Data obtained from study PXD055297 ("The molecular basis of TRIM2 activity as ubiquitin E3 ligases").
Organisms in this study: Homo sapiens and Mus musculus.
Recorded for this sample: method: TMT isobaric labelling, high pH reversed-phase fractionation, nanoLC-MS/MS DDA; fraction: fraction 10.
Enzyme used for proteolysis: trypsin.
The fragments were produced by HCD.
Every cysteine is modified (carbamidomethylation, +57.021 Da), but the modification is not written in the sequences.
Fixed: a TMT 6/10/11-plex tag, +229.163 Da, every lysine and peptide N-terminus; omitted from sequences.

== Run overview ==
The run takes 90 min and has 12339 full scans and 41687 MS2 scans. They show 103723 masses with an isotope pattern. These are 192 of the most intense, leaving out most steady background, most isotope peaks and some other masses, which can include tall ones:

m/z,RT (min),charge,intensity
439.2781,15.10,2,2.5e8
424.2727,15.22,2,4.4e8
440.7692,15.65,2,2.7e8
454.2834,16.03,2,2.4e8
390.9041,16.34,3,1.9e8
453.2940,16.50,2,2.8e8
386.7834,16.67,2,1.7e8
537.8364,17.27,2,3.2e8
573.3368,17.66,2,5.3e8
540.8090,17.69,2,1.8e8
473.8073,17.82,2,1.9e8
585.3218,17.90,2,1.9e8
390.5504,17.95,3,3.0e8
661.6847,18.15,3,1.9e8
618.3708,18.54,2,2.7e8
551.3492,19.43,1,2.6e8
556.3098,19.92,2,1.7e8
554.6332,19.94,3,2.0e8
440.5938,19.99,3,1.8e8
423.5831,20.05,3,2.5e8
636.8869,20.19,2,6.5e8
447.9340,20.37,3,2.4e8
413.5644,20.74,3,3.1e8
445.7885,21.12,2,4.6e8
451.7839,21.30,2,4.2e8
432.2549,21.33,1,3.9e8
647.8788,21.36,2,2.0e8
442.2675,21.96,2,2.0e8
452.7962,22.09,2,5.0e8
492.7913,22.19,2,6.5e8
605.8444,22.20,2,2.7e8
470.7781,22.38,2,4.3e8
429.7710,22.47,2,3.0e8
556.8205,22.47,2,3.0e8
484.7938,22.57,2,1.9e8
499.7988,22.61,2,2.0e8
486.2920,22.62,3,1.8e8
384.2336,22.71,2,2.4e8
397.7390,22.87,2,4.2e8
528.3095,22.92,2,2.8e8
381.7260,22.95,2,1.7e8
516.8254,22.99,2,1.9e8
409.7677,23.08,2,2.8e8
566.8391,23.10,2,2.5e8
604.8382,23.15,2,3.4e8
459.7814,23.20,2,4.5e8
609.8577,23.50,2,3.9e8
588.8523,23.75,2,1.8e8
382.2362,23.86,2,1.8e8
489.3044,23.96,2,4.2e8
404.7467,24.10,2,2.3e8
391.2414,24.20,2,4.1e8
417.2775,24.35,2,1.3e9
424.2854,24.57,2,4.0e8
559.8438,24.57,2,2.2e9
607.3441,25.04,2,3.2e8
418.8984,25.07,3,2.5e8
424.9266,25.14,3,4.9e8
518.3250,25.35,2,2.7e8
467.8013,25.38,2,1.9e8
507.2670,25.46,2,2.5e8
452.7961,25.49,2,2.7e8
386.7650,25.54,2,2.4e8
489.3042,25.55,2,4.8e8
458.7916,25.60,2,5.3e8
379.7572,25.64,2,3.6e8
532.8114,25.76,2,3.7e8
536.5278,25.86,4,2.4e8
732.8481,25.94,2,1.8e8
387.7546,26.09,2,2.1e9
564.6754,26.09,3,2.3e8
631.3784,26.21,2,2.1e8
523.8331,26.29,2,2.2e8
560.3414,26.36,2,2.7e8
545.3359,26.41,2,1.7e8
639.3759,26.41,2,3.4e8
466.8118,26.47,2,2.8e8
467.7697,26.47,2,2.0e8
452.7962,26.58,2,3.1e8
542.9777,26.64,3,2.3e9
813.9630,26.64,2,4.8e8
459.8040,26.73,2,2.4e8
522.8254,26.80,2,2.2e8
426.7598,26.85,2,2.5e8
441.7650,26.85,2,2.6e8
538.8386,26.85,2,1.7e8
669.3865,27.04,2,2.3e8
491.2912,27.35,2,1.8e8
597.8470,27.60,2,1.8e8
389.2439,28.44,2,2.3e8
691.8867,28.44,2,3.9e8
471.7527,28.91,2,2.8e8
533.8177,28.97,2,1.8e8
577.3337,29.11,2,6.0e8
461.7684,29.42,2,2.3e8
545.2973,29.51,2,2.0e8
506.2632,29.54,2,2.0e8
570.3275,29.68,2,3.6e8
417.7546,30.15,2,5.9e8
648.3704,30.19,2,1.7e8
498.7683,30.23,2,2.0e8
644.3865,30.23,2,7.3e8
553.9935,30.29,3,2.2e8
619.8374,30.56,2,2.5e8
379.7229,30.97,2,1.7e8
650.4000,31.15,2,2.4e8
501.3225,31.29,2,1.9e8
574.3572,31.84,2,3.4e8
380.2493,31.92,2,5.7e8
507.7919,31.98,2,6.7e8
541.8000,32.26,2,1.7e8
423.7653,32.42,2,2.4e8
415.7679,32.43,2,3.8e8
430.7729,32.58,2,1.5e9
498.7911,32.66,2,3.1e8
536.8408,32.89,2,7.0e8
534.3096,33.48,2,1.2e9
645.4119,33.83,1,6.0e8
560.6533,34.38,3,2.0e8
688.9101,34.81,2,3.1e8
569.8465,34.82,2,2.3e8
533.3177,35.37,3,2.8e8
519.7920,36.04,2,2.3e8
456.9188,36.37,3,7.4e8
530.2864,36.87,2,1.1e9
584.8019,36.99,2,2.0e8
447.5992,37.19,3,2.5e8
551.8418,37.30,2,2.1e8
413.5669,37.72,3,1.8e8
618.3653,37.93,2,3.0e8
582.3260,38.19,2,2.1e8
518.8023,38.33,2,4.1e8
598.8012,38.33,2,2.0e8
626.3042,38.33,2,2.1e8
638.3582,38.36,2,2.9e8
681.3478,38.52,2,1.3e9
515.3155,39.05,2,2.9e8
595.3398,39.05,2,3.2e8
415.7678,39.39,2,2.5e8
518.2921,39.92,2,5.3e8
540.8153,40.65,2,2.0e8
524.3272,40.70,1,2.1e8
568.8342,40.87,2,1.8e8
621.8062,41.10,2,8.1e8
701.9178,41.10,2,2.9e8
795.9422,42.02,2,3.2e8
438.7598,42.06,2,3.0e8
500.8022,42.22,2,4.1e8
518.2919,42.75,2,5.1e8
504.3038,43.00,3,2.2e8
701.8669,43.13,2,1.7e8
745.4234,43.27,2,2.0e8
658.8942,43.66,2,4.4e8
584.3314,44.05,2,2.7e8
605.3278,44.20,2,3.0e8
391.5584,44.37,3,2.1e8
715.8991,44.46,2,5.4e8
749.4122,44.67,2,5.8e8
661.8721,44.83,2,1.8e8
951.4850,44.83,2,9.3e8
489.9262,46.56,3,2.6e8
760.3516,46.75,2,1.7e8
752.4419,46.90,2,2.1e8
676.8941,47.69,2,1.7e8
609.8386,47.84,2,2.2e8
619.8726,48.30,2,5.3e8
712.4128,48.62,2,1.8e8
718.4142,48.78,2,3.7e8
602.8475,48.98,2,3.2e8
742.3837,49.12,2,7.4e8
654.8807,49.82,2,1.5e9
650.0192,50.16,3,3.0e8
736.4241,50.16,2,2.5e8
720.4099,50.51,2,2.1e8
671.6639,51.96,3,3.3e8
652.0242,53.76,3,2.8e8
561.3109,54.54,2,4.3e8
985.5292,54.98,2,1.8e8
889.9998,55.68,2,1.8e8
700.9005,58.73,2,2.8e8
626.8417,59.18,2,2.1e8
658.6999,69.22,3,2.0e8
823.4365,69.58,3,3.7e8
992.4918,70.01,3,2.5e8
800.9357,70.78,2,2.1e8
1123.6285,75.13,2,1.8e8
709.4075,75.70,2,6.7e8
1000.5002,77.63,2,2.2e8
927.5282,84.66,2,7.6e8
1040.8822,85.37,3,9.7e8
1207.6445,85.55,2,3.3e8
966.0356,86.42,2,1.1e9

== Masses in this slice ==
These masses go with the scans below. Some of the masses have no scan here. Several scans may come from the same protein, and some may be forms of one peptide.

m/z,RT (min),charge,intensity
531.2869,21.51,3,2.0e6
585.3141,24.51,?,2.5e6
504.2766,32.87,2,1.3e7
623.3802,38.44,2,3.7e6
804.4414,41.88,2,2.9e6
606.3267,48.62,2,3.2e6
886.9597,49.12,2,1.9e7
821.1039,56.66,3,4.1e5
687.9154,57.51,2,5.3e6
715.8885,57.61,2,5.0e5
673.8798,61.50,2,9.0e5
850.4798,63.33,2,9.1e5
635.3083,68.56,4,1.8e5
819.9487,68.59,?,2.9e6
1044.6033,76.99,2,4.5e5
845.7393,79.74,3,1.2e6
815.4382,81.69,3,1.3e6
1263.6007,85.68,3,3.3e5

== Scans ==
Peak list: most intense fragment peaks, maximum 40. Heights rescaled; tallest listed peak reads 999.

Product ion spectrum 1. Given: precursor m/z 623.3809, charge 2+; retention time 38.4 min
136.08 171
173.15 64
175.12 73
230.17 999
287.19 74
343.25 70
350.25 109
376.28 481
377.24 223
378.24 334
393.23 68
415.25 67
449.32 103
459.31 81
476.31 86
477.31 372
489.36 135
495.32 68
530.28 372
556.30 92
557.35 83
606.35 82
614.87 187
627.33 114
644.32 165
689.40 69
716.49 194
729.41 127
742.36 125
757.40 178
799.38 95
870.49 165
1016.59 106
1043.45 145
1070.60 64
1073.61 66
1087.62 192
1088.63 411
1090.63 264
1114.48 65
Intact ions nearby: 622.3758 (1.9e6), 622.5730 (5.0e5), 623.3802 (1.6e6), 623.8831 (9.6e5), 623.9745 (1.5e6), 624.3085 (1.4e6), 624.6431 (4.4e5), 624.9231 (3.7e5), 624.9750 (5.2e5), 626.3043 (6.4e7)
Peptide: GQDNLIK
Estimated confidence: 0.99
Peaks accounted for: 230.17 whole tag, 287.19 b(1), 376.28 y(1), 415.25 b(2), 489.36 y(2), 530.28 b(3), 614.87 prec-NH3++, 644.32 b(4), 716.49 y(4), 729.41 a(5), 757.40 b(5), 870.49 b(6)

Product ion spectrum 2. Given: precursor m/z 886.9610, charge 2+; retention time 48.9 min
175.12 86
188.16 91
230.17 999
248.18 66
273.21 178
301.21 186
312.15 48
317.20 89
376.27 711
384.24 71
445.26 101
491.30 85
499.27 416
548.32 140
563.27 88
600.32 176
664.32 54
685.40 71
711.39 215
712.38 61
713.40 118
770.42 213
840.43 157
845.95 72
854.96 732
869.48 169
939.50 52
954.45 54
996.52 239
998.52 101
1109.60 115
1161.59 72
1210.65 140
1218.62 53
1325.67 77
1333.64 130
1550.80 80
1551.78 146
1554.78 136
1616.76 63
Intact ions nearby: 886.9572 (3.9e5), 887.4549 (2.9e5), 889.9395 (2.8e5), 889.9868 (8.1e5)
Peptide: AM(ox)DTLGVEYGDK
Estimated confidence: 0.99
Peaks accounted for: 230.17 whole tag, 273.21 a(1), 301.21 b(1), 376.27 y(1), 384.24 b(2)-CH4SO, 491.30 y(2), 499.27 b(3)-CH4SO, 548.32 y(3), 563.27 b(3), 600.32 b(4)-CH4SO, 711.39 y(4), 770.42 b(6)-CH4SO, 840.43 y(5), 854.96 prec-CH4SO++, 869.48 b(7)-CH4SO, 939.50 y(6), 996.52 y(7), 1109.60 y(8), 1161.59 b(9)-CH4SO, 1210.65 y(9), 1218.62 b(10)-CH4SO, 1325.67 y(10), 1333.64 b(11)-CH4SO

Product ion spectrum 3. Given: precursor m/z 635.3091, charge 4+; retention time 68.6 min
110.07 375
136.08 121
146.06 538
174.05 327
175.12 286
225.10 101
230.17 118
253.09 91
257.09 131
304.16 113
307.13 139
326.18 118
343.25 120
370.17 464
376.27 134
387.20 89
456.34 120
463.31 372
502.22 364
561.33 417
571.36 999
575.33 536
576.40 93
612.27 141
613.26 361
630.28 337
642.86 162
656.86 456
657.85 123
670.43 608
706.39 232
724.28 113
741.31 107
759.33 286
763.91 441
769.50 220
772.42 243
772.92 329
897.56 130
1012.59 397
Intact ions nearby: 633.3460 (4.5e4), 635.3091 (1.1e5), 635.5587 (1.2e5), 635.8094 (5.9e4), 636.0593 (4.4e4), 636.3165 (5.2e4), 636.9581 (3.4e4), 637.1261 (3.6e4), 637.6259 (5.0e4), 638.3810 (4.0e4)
Peptide: IIDVVQDHYVDWEQDM(ox)ER selected as M+3
Estimated confidence: 0.95
Peaks accounted for: 110.07 imm. H, 136.08 imm. Y, 175.12 y(1), 225.10 int DH-CO, 230.17 whole tag, 253.09 int DH, 304.16 y(2), 343.25 b(1), 387.20 y(3)-CH4SO, 456.34 b(2), 502.22 y(4)-CH4SO, 571.36 b(3), 575.33 b(8)++, 630.28 y(5)-CH4SO, 656.86 b(9)++, 670.43 b(4), 706.39 b(10)++, 759.33 y(6)-CH4SO, 763.91 b(11)++, 769.50 b(5), 897.56 b(6), 1012.59 b(7)

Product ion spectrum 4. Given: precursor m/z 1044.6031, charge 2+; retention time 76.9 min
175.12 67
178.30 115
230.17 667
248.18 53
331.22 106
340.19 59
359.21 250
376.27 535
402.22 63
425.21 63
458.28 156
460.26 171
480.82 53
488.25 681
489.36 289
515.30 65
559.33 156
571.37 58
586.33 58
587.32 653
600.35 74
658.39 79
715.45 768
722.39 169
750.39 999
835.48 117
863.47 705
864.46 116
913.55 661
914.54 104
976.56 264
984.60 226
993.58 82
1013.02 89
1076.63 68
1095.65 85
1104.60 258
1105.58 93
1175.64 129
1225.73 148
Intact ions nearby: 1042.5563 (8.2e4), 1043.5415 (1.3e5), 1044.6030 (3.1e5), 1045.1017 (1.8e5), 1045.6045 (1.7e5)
Peptide: EEVYIIQAPTPEIK
Estimated confidence: 0.99
Peaks accounted for: 230.17 whole tag, 331.22 a(1), 340.19 int PEI, 359.21 b(1), 376.27 y(1), 425.21 int PTPE, 460.26 a(2), 488.25 b(2), 489.36 y(2), 559.33 a(3), 587.32 b(3), 715.45 y(4), 722.39 a(4), 750.39 b(4), 835.48 a(5), 863.47 b(5), 913.55 y(6), 976.56 b(6), 984.60 y(7), 1104.60 b(7), 1175.64 b(8), 1225.73 y(9)

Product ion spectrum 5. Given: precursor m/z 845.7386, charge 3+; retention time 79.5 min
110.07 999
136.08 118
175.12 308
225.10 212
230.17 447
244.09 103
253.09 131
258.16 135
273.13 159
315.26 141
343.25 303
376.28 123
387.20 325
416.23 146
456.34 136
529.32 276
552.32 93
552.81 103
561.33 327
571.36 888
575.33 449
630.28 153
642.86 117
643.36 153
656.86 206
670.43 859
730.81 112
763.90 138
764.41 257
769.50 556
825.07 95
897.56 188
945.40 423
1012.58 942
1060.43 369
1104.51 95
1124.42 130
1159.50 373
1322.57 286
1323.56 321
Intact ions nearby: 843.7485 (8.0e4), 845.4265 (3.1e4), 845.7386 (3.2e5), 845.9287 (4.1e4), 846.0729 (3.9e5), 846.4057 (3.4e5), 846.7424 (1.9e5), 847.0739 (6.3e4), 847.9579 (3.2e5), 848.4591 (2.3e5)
Peptide: IIDVVQDHYVDWEQDM(ox)ER
Estimated confidence: 0.99
Peaks accounted for: 110.07 imm. H, 136.08 imm. Y, 175.12 y(1), 225.10 int DH-CO, 230.17 whole tag, 244.09 int QD, 253.09 int DH, 315.26 a(1), 343.25 b(1), 387.20 y(3)-CH4SO, 456.34 b(2), 571.36 b(3), 575.33 b(8)++, 630.28 y(5)-CH4SO, 656.86 b(9)++, 670.43 b(4), 763.90 b(11)++, 769.50 b(5), 897.56 b(6), 945.40 y(7)-CH4SO, 1012.58 b(7), 1060.43 y(8)-CH4SO, 1124.42 y(8), 1159.50 y(9)-CH4SO, 1322.57 y(10)-CH4SO, 1323.56 y(10)-CH4SO isotope

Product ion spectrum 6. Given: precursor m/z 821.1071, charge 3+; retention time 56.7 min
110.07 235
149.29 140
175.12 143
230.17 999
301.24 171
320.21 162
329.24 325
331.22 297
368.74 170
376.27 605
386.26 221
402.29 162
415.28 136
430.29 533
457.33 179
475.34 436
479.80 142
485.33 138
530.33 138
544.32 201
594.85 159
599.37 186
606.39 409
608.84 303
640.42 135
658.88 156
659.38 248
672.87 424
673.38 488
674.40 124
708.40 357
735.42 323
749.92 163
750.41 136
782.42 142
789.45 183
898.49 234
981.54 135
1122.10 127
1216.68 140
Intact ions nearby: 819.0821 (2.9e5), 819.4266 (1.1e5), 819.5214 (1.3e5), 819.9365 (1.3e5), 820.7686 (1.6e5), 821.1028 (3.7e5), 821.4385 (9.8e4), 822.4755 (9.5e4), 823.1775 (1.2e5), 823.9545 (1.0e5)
Peptide: KLEEEEQAM(ox)YEMVK selected as M+1
Estimated confidence: 0.99
Peaks accounted for: 230.17 whole tag, 376.27 y(1), 415.28 b(3)++, 457.33 y(2)-H2O, 475.34 y(2), 479.80 b(4)++, 544.32 b(5)++, 606.39 y(3), 608.84 b(6)++, 672.87 b(7)++, 673.38 b(7)++ isotope, 708.40 b(8)++, 735.42 y(4), 898.49 y(5), 1216.68 b(6)

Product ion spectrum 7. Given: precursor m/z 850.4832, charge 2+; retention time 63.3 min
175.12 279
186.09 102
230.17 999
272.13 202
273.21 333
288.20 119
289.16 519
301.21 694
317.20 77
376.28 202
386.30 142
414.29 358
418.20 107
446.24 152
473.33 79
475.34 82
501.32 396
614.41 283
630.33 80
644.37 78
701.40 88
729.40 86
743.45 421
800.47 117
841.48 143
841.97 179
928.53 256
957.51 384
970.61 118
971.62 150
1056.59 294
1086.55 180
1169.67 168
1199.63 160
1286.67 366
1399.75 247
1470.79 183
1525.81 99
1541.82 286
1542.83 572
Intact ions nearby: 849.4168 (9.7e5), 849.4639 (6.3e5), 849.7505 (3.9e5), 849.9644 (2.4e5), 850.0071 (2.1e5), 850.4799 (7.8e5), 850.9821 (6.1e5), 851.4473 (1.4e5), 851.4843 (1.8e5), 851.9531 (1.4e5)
Peptide: ALSLEGQQLIENR
Estimated confidence: 0.99
Peaks accounted for: 175.12 y(1), 186.09 int GQ, 230.17 whole tag, 272.13 y(2)-NH3, 273.21 a(1), 289.16 y(2), 301.21 b(1), 386.30 a(2), 414.29 b(2), 418.20 y(3), 473.33 a(3), 501.32 b(3), 614.41 b(4), 644.37 y(5), 743.45 b(5), 800.47 b(6), 841.48 prec-H2O++, 841.97 prec-NH3++, 928.53 b(7), 957.51 y(8), 1056.59 b(8), 1086.55 y(9), 1169.67 b(9), 1199.63 y(10), 1286.67 y(11), 1399.75 y(12)

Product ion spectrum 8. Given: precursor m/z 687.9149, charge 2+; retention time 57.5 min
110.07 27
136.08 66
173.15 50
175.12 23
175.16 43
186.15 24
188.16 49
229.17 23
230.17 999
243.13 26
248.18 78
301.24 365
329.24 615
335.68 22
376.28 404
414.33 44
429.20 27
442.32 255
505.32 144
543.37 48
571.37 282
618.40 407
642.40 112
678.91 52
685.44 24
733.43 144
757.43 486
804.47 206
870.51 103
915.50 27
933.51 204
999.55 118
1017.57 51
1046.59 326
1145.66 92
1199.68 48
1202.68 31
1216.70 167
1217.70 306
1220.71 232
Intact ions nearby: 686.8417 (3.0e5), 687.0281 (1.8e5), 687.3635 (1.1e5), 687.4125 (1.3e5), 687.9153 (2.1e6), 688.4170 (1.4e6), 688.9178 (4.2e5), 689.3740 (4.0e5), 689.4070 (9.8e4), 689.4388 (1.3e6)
Peptide: VIEADLEK
Estimated confidence: 0.99
Peaks accounted for: 230.17 whole tag, 243.13 int IE, 301.24 a(1), 329.24 b(1), 376.28 y(1), 414.33 a(2), 429.20 int IEAD, 442.32 b(2), 505.32 y(2), 543.37 a(3), 571.37 b(3), 618.40 y(3), 642.40 b(4), 678.91 prec-H2O++, 733.43 y(4), 757.43 b(5), 804.47 y(5), 870.51 b(6), 915.50 y(6)-H2O, 933.51 y(6), 999.55 b(7), 1046.59 y(7)

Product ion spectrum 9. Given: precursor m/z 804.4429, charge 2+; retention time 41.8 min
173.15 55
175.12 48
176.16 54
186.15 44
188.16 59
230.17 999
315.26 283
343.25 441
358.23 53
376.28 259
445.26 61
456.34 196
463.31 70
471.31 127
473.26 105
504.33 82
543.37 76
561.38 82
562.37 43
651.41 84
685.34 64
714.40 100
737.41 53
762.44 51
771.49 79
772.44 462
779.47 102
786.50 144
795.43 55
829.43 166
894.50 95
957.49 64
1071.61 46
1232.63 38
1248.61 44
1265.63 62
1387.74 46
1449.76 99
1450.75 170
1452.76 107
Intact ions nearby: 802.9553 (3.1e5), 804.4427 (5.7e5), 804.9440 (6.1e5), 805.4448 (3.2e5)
Peptide: IQQDDQFQK
Estimated confidence: 0.99
Peaks accounted for: 230.17 whole tag, 315.26 a(1), 343.25 b(1), 376.28 y(1), 471.31 b(2), 504.33 y(2), 651.41 y(3), 714.40 b(4), 762.44 y(4)-NH3, 779.47 y(4), 795.43 prec-H2O++, 829.43 b(5), 894.50 y(5), 957.49 b(6), 1232.63 b(8), 1248.61 y(8)-NH3, 1265.63 y(8)

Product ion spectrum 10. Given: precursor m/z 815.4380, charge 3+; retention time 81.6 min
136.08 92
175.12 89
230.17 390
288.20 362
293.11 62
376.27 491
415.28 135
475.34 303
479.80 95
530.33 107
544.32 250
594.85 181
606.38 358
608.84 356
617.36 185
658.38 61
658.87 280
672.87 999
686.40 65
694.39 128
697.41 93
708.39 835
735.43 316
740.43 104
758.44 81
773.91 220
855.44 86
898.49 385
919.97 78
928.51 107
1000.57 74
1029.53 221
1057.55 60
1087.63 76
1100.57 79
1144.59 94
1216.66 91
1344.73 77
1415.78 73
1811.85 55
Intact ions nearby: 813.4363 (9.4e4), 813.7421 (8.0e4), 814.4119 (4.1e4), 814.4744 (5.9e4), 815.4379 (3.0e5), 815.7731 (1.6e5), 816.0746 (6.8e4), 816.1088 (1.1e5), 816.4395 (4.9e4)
Peptide: KLEEEEQAMYEMVK
Estimated confidence: 0.99
Peaks accounted for: 136.08 imm. Y, 230.17 whole tag, 293.11 int YE, 376.27 y(1), 415.28 b(3)++, 475.34 y(2), 479.80 b(4)++, 544.32 b(5)++, 606.38 y(3), 608.84 b(6)++, 672.87 b(7)++, 708.39 b(8)++, 735.43 y(4), 773.91 b(9)++, 855.44 b(10)++, 898.49 y(5), 919.97 b(11)++, 1029.53 y(6), 1087.63 b(5), 1100.57 y(7), 1344.73 b(7), 1415.78 b(8)

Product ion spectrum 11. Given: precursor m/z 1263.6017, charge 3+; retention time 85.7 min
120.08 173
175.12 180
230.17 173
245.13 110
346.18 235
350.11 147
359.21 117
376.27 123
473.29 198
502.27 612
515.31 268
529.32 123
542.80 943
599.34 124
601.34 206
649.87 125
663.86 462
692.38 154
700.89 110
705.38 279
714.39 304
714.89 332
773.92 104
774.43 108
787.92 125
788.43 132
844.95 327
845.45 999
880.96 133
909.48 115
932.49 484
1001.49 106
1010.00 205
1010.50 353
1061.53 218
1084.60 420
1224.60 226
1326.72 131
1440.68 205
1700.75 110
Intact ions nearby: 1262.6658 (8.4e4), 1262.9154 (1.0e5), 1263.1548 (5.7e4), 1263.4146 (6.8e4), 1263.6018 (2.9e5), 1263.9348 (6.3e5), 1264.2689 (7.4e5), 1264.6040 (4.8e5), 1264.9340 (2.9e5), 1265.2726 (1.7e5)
Peptide: ERPPFIDLETFNAGSDAGSDSEYESPFVGVGNR
Estimated confidence: 0.99
Peaks accounted for: 120.08 imm. F, 175.12 y(1), 230.17 whole tag, 245.13 int PF, 346.18 y(3), 359.21 b(1), 502.27 y(5), 515.31 b(2), 542.80 b(7)++, 599.34 b(8)++, 601.34 y(6), 663.86 b(9)++, 705.38 b(10)-H2O++, 714.39 b(10)++, 714.89 b(10)++ isotope, 787.92 b(11)++, 788.43 b(11)++ isotope, 844.95 b(12)++, 845.45 y(8), 932.49 y(9), 1001.49 b(16)-NH3++, 1010.00 b(16)++, 1010.50 b(16)++ isotope, 1061.53 y(10), 1084.60 b(7), 1224.60 y(11), 1326.72 b(9), 1440.68 y(13)

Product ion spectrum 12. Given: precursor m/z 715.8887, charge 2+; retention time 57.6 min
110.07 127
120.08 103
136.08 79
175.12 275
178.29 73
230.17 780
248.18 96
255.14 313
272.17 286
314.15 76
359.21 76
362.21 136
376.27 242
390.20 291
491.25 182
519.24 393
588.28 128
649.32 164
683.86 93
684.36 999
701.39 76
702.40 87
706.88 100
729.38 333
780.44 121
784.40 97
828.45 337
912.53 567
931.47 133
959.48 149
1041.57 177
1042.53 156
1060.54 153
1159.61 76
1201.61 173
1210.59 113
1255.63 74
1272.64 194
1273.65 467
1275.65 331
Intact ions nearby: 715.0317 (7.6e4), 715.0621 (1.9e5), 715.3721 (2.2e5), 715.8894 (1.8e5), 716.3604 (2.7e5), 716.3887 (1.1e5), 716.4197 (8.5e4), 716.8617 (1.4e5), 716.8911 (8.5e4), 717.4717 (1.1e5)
Peptide: CEPIVMTVPR
Estimated confidence: 0.99
Peaks accounted for: 175.12 y(1), 230.17 whole tag, 255.14 y(2)-NH3, 272.17 y(2), 362.21 a(1), 390.20 b(1), 491.25 a(2), 519.24 b(2), 702.40 y(6), 706.88 prec-H2O++, 729.38 b(4), 828.45 b(5), 912.53 y(8), 959.48 b(6), 1041.57 y(9), 1042.53 b(7)-H2O, 1060.54 b(7), 1159.61 b(8)

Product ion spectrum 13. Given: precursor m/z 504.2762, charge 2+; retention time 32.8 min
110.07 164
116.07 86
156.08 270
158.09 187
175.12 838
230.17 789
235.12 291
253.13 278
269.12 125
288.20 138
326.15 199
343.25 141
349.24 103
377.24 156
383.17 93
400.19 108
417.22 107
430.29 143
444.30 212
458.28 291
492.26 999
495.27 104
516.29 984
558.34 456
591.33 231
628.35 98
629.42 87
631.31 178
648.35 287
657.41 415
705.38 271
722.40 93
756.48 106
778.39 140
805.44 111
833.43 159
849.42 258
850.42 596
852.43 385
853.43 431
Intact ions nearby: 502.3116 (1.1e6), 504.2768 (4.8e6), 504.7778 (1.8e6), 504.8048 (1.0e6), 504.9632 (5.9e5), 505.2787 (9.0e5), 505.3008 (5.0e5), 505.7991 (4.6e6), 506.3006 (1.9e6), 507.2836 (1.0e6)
Peptide: FDVGGQR
Estimated confidence: 0.99
Peaks accounted for: 158.09 y(1)-NH3, 175.12 y(1), 230.17 whole tag, 349.24 a(1), 377.24 b(1), 400.19 y(4)-NH3, 417.22 y(4), 492.26 b(2), 495.27 prec-H2O++, 516.29 y(5), 591.33 b(3), 631.31 y(6), 648.35 b(4), 705.38 b(5)

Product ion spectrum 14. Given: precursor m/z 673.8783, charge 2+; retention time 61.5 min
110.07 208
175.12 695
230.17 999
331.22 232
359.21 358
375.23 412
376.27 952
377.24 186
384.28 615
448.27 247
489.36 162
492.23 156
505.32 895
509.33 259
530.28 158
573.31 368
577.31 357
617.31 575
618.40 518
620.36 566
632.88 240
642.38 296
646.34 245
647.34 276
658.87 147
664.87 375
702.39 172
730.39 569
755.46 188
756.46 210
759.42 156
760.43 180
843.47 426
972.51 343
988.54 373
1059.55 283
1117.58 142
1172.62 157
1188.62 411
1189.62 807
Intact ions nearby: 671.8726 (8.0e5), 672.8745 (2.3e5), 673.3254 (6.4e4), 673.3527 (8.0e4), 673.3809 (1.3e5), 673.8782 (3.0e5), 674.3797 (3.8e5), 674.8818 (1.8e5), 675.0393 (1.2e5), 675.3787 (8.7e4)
Peptide: EGNSILESLR
Estimated confidence: 0.99
Peaks accounted for: 175.12 y(1), 230.17 whole tag, 331.22 a(1), 359.21 b(1), 375.23 y(3), 530.28 b(3), 617.31 b(4), 664.87 prec-H2O++, 702.39 a(5), 730.39 b(5), 843.47 b(6), 972.51 b(7), 988.54 y(9), 1059.55 b(8), 1172.62 b(9)

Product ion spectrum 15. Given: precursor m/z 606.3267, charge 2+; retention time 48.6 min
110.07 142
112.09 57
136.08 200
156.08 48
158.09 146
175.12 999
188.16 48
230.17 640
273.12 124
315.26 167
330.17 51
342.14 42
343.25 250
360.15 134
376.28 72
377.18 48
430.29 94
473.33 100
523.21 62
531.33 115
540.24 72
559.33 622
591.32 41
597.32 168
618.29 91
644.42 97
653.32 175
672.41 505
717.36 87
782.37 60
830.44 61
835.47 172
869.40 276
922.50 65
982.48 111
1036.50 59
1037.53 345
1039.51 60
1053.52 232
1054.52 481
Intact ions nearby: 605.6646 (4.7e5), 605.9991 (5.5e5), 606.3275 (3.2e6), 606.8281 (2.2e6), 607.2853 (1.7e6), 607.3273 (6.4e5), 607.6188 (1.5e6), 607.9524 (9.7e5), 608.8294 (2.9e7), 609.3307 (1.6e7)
Peptide: LSEIYSDR
Estimated confidence: 0.99
Peaks accounted for: 112.09 imm. R-NH3, 136.08 imm. Y, 158.09 y(1)-NH3, 175.12 y(1), 230.17 whole tag, 273.12 y(2)-NH3, 315.26 a(1), 330.17 int SEI, 343.25 b(1), 360.15 y(3)-NH3, 377.18 y(3), 430.29 b(2), 523.21 y(4)-NH3, 531.33 a(3), 540.24 y(4), 559.33 b(3), 597.32 prec-H2O++, 644.42 a(4), 653.32 y(5), 672.41 b(4), 782.37 y(6), 835.47 b(5), 869.40 y(7), 922.50 b(6), 1037.53 b(7)

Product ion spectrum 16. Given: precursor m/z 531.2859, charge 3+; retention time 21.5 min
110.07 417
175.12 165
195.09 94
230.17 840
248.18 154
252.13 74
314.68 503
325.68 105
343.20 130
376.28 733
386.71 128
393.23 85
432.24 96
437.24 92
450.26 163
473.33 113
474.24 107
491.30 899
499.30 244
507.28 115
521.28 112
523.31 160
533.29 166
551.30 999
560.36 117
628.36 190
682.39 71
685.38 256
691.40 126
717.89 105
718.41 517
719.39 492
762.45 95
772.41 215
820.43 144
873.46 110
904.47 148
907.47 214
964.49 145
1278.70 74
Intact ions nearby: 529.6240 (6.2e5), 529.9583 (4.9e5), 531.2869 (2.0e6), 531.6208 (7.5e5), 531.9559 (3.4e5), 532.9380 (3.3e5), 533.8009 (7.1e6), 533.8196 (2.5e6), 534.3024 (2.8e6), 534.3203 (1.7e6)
Peptide: YGTPATSGHDK
Estimated confidence: 0.99
Peaks accounted for: 110.07 imm. H, 195.09 int GH, 230.17 whole tag, 314.68 y(3)++, 343.20 y(4)++, 376.28 y(1), 386.71 y(5)++, 393.23 b(1), 432.24 b(2)-H2O, 437.24 y(6)++, 450.26 b(2), 491.30 y(2), 521.28 y(8)++, 523.31 a(3), 533.29 b(3)-H2O, 551.30 b(3), 628.36 y(3), 685.38 y(4), 691.40 a(5), 719.39 b(5), 772.41 y(5), 820.43 b(6), 873.46 y(6), 907.47 b(7), 964.49 b(8)

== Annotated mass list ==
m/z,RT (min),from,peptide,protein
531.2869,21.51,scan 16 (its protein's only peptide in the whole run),YGTPATSGHDK,Slc9a7 (rests on one peptide)
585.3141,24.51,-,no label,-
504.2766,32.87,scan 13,FDVGGQR,Gnao1 (or a close relative)
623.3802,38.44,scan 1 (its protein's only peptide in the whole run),GQDNLIK,St3gal3 (rests on one peptide)
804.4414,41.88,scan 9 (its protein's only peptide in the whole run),IQQDDQFQK,Elp2 (rests on one peptide)
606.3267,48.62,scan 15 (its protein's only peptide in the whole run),LSEIYSDR,Trim33 (rests on one peptide)
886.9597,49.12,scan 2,AM(ox)DTLGVEYGDK,Gnao1
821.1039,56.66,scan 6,KLEEEEQAM(ox)YEMVK selected as M+1,Lemd2
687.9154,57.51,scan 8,VIEADLEK,Slc39a3
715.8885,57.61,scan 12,CEPIVMTVPR,Coro1b
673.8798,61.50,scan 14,EGNSILESLR,Mcf2l
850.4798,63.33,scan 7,ALSLEGQQLIENR,Mcf2l
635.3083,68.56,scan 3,IIDVVQDHYVDWEQDM(ox)ER selected as M+3,Lemd2
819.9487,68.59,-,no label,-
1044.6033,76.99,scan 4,EEVYIIQAPTPEIK,Mcf2l
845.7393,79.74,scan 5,IIDVVQDHYVDWEQDM(ox)ER,Lemd2
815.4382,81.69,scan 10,KLEEEEQAMYEMVK,Lemd2
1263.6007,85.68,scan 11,ERPPFIDLETFNAGSDAGSDSEYESPFVGVGNR,Slc39a3

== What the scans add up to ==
- Scans 2 and 13: 2 peptides of Guanine nucleotide-binding protein G(o) subunit alpha (Gnao1, P18872). These scans cover residues 87-98 and 200-206 of its 354 residues. 1 of the peptides could also come from a close relative.
- Scans 3, 5, 6 and 10: 2 peptides of LEM domain-containing protein 2 (Lemd2, Q6DVA0). These scans cover residues 411-424 and 426-443 of its 511 residues.
- Scans 4, 7 and 14: 3 peptides of Guanine nucleotide exchange factor DBS (Mcf2l, Q64096). These scans cover residues 291-300, 410-422 and 921-934 of its 1149 residues.
- Scans 8 and 11: 2 peptides of Zinc transporter ZIP3 (Slc39a3, Q99K24). These scans cover residues 29-36 and 111-143 of its 317 residues.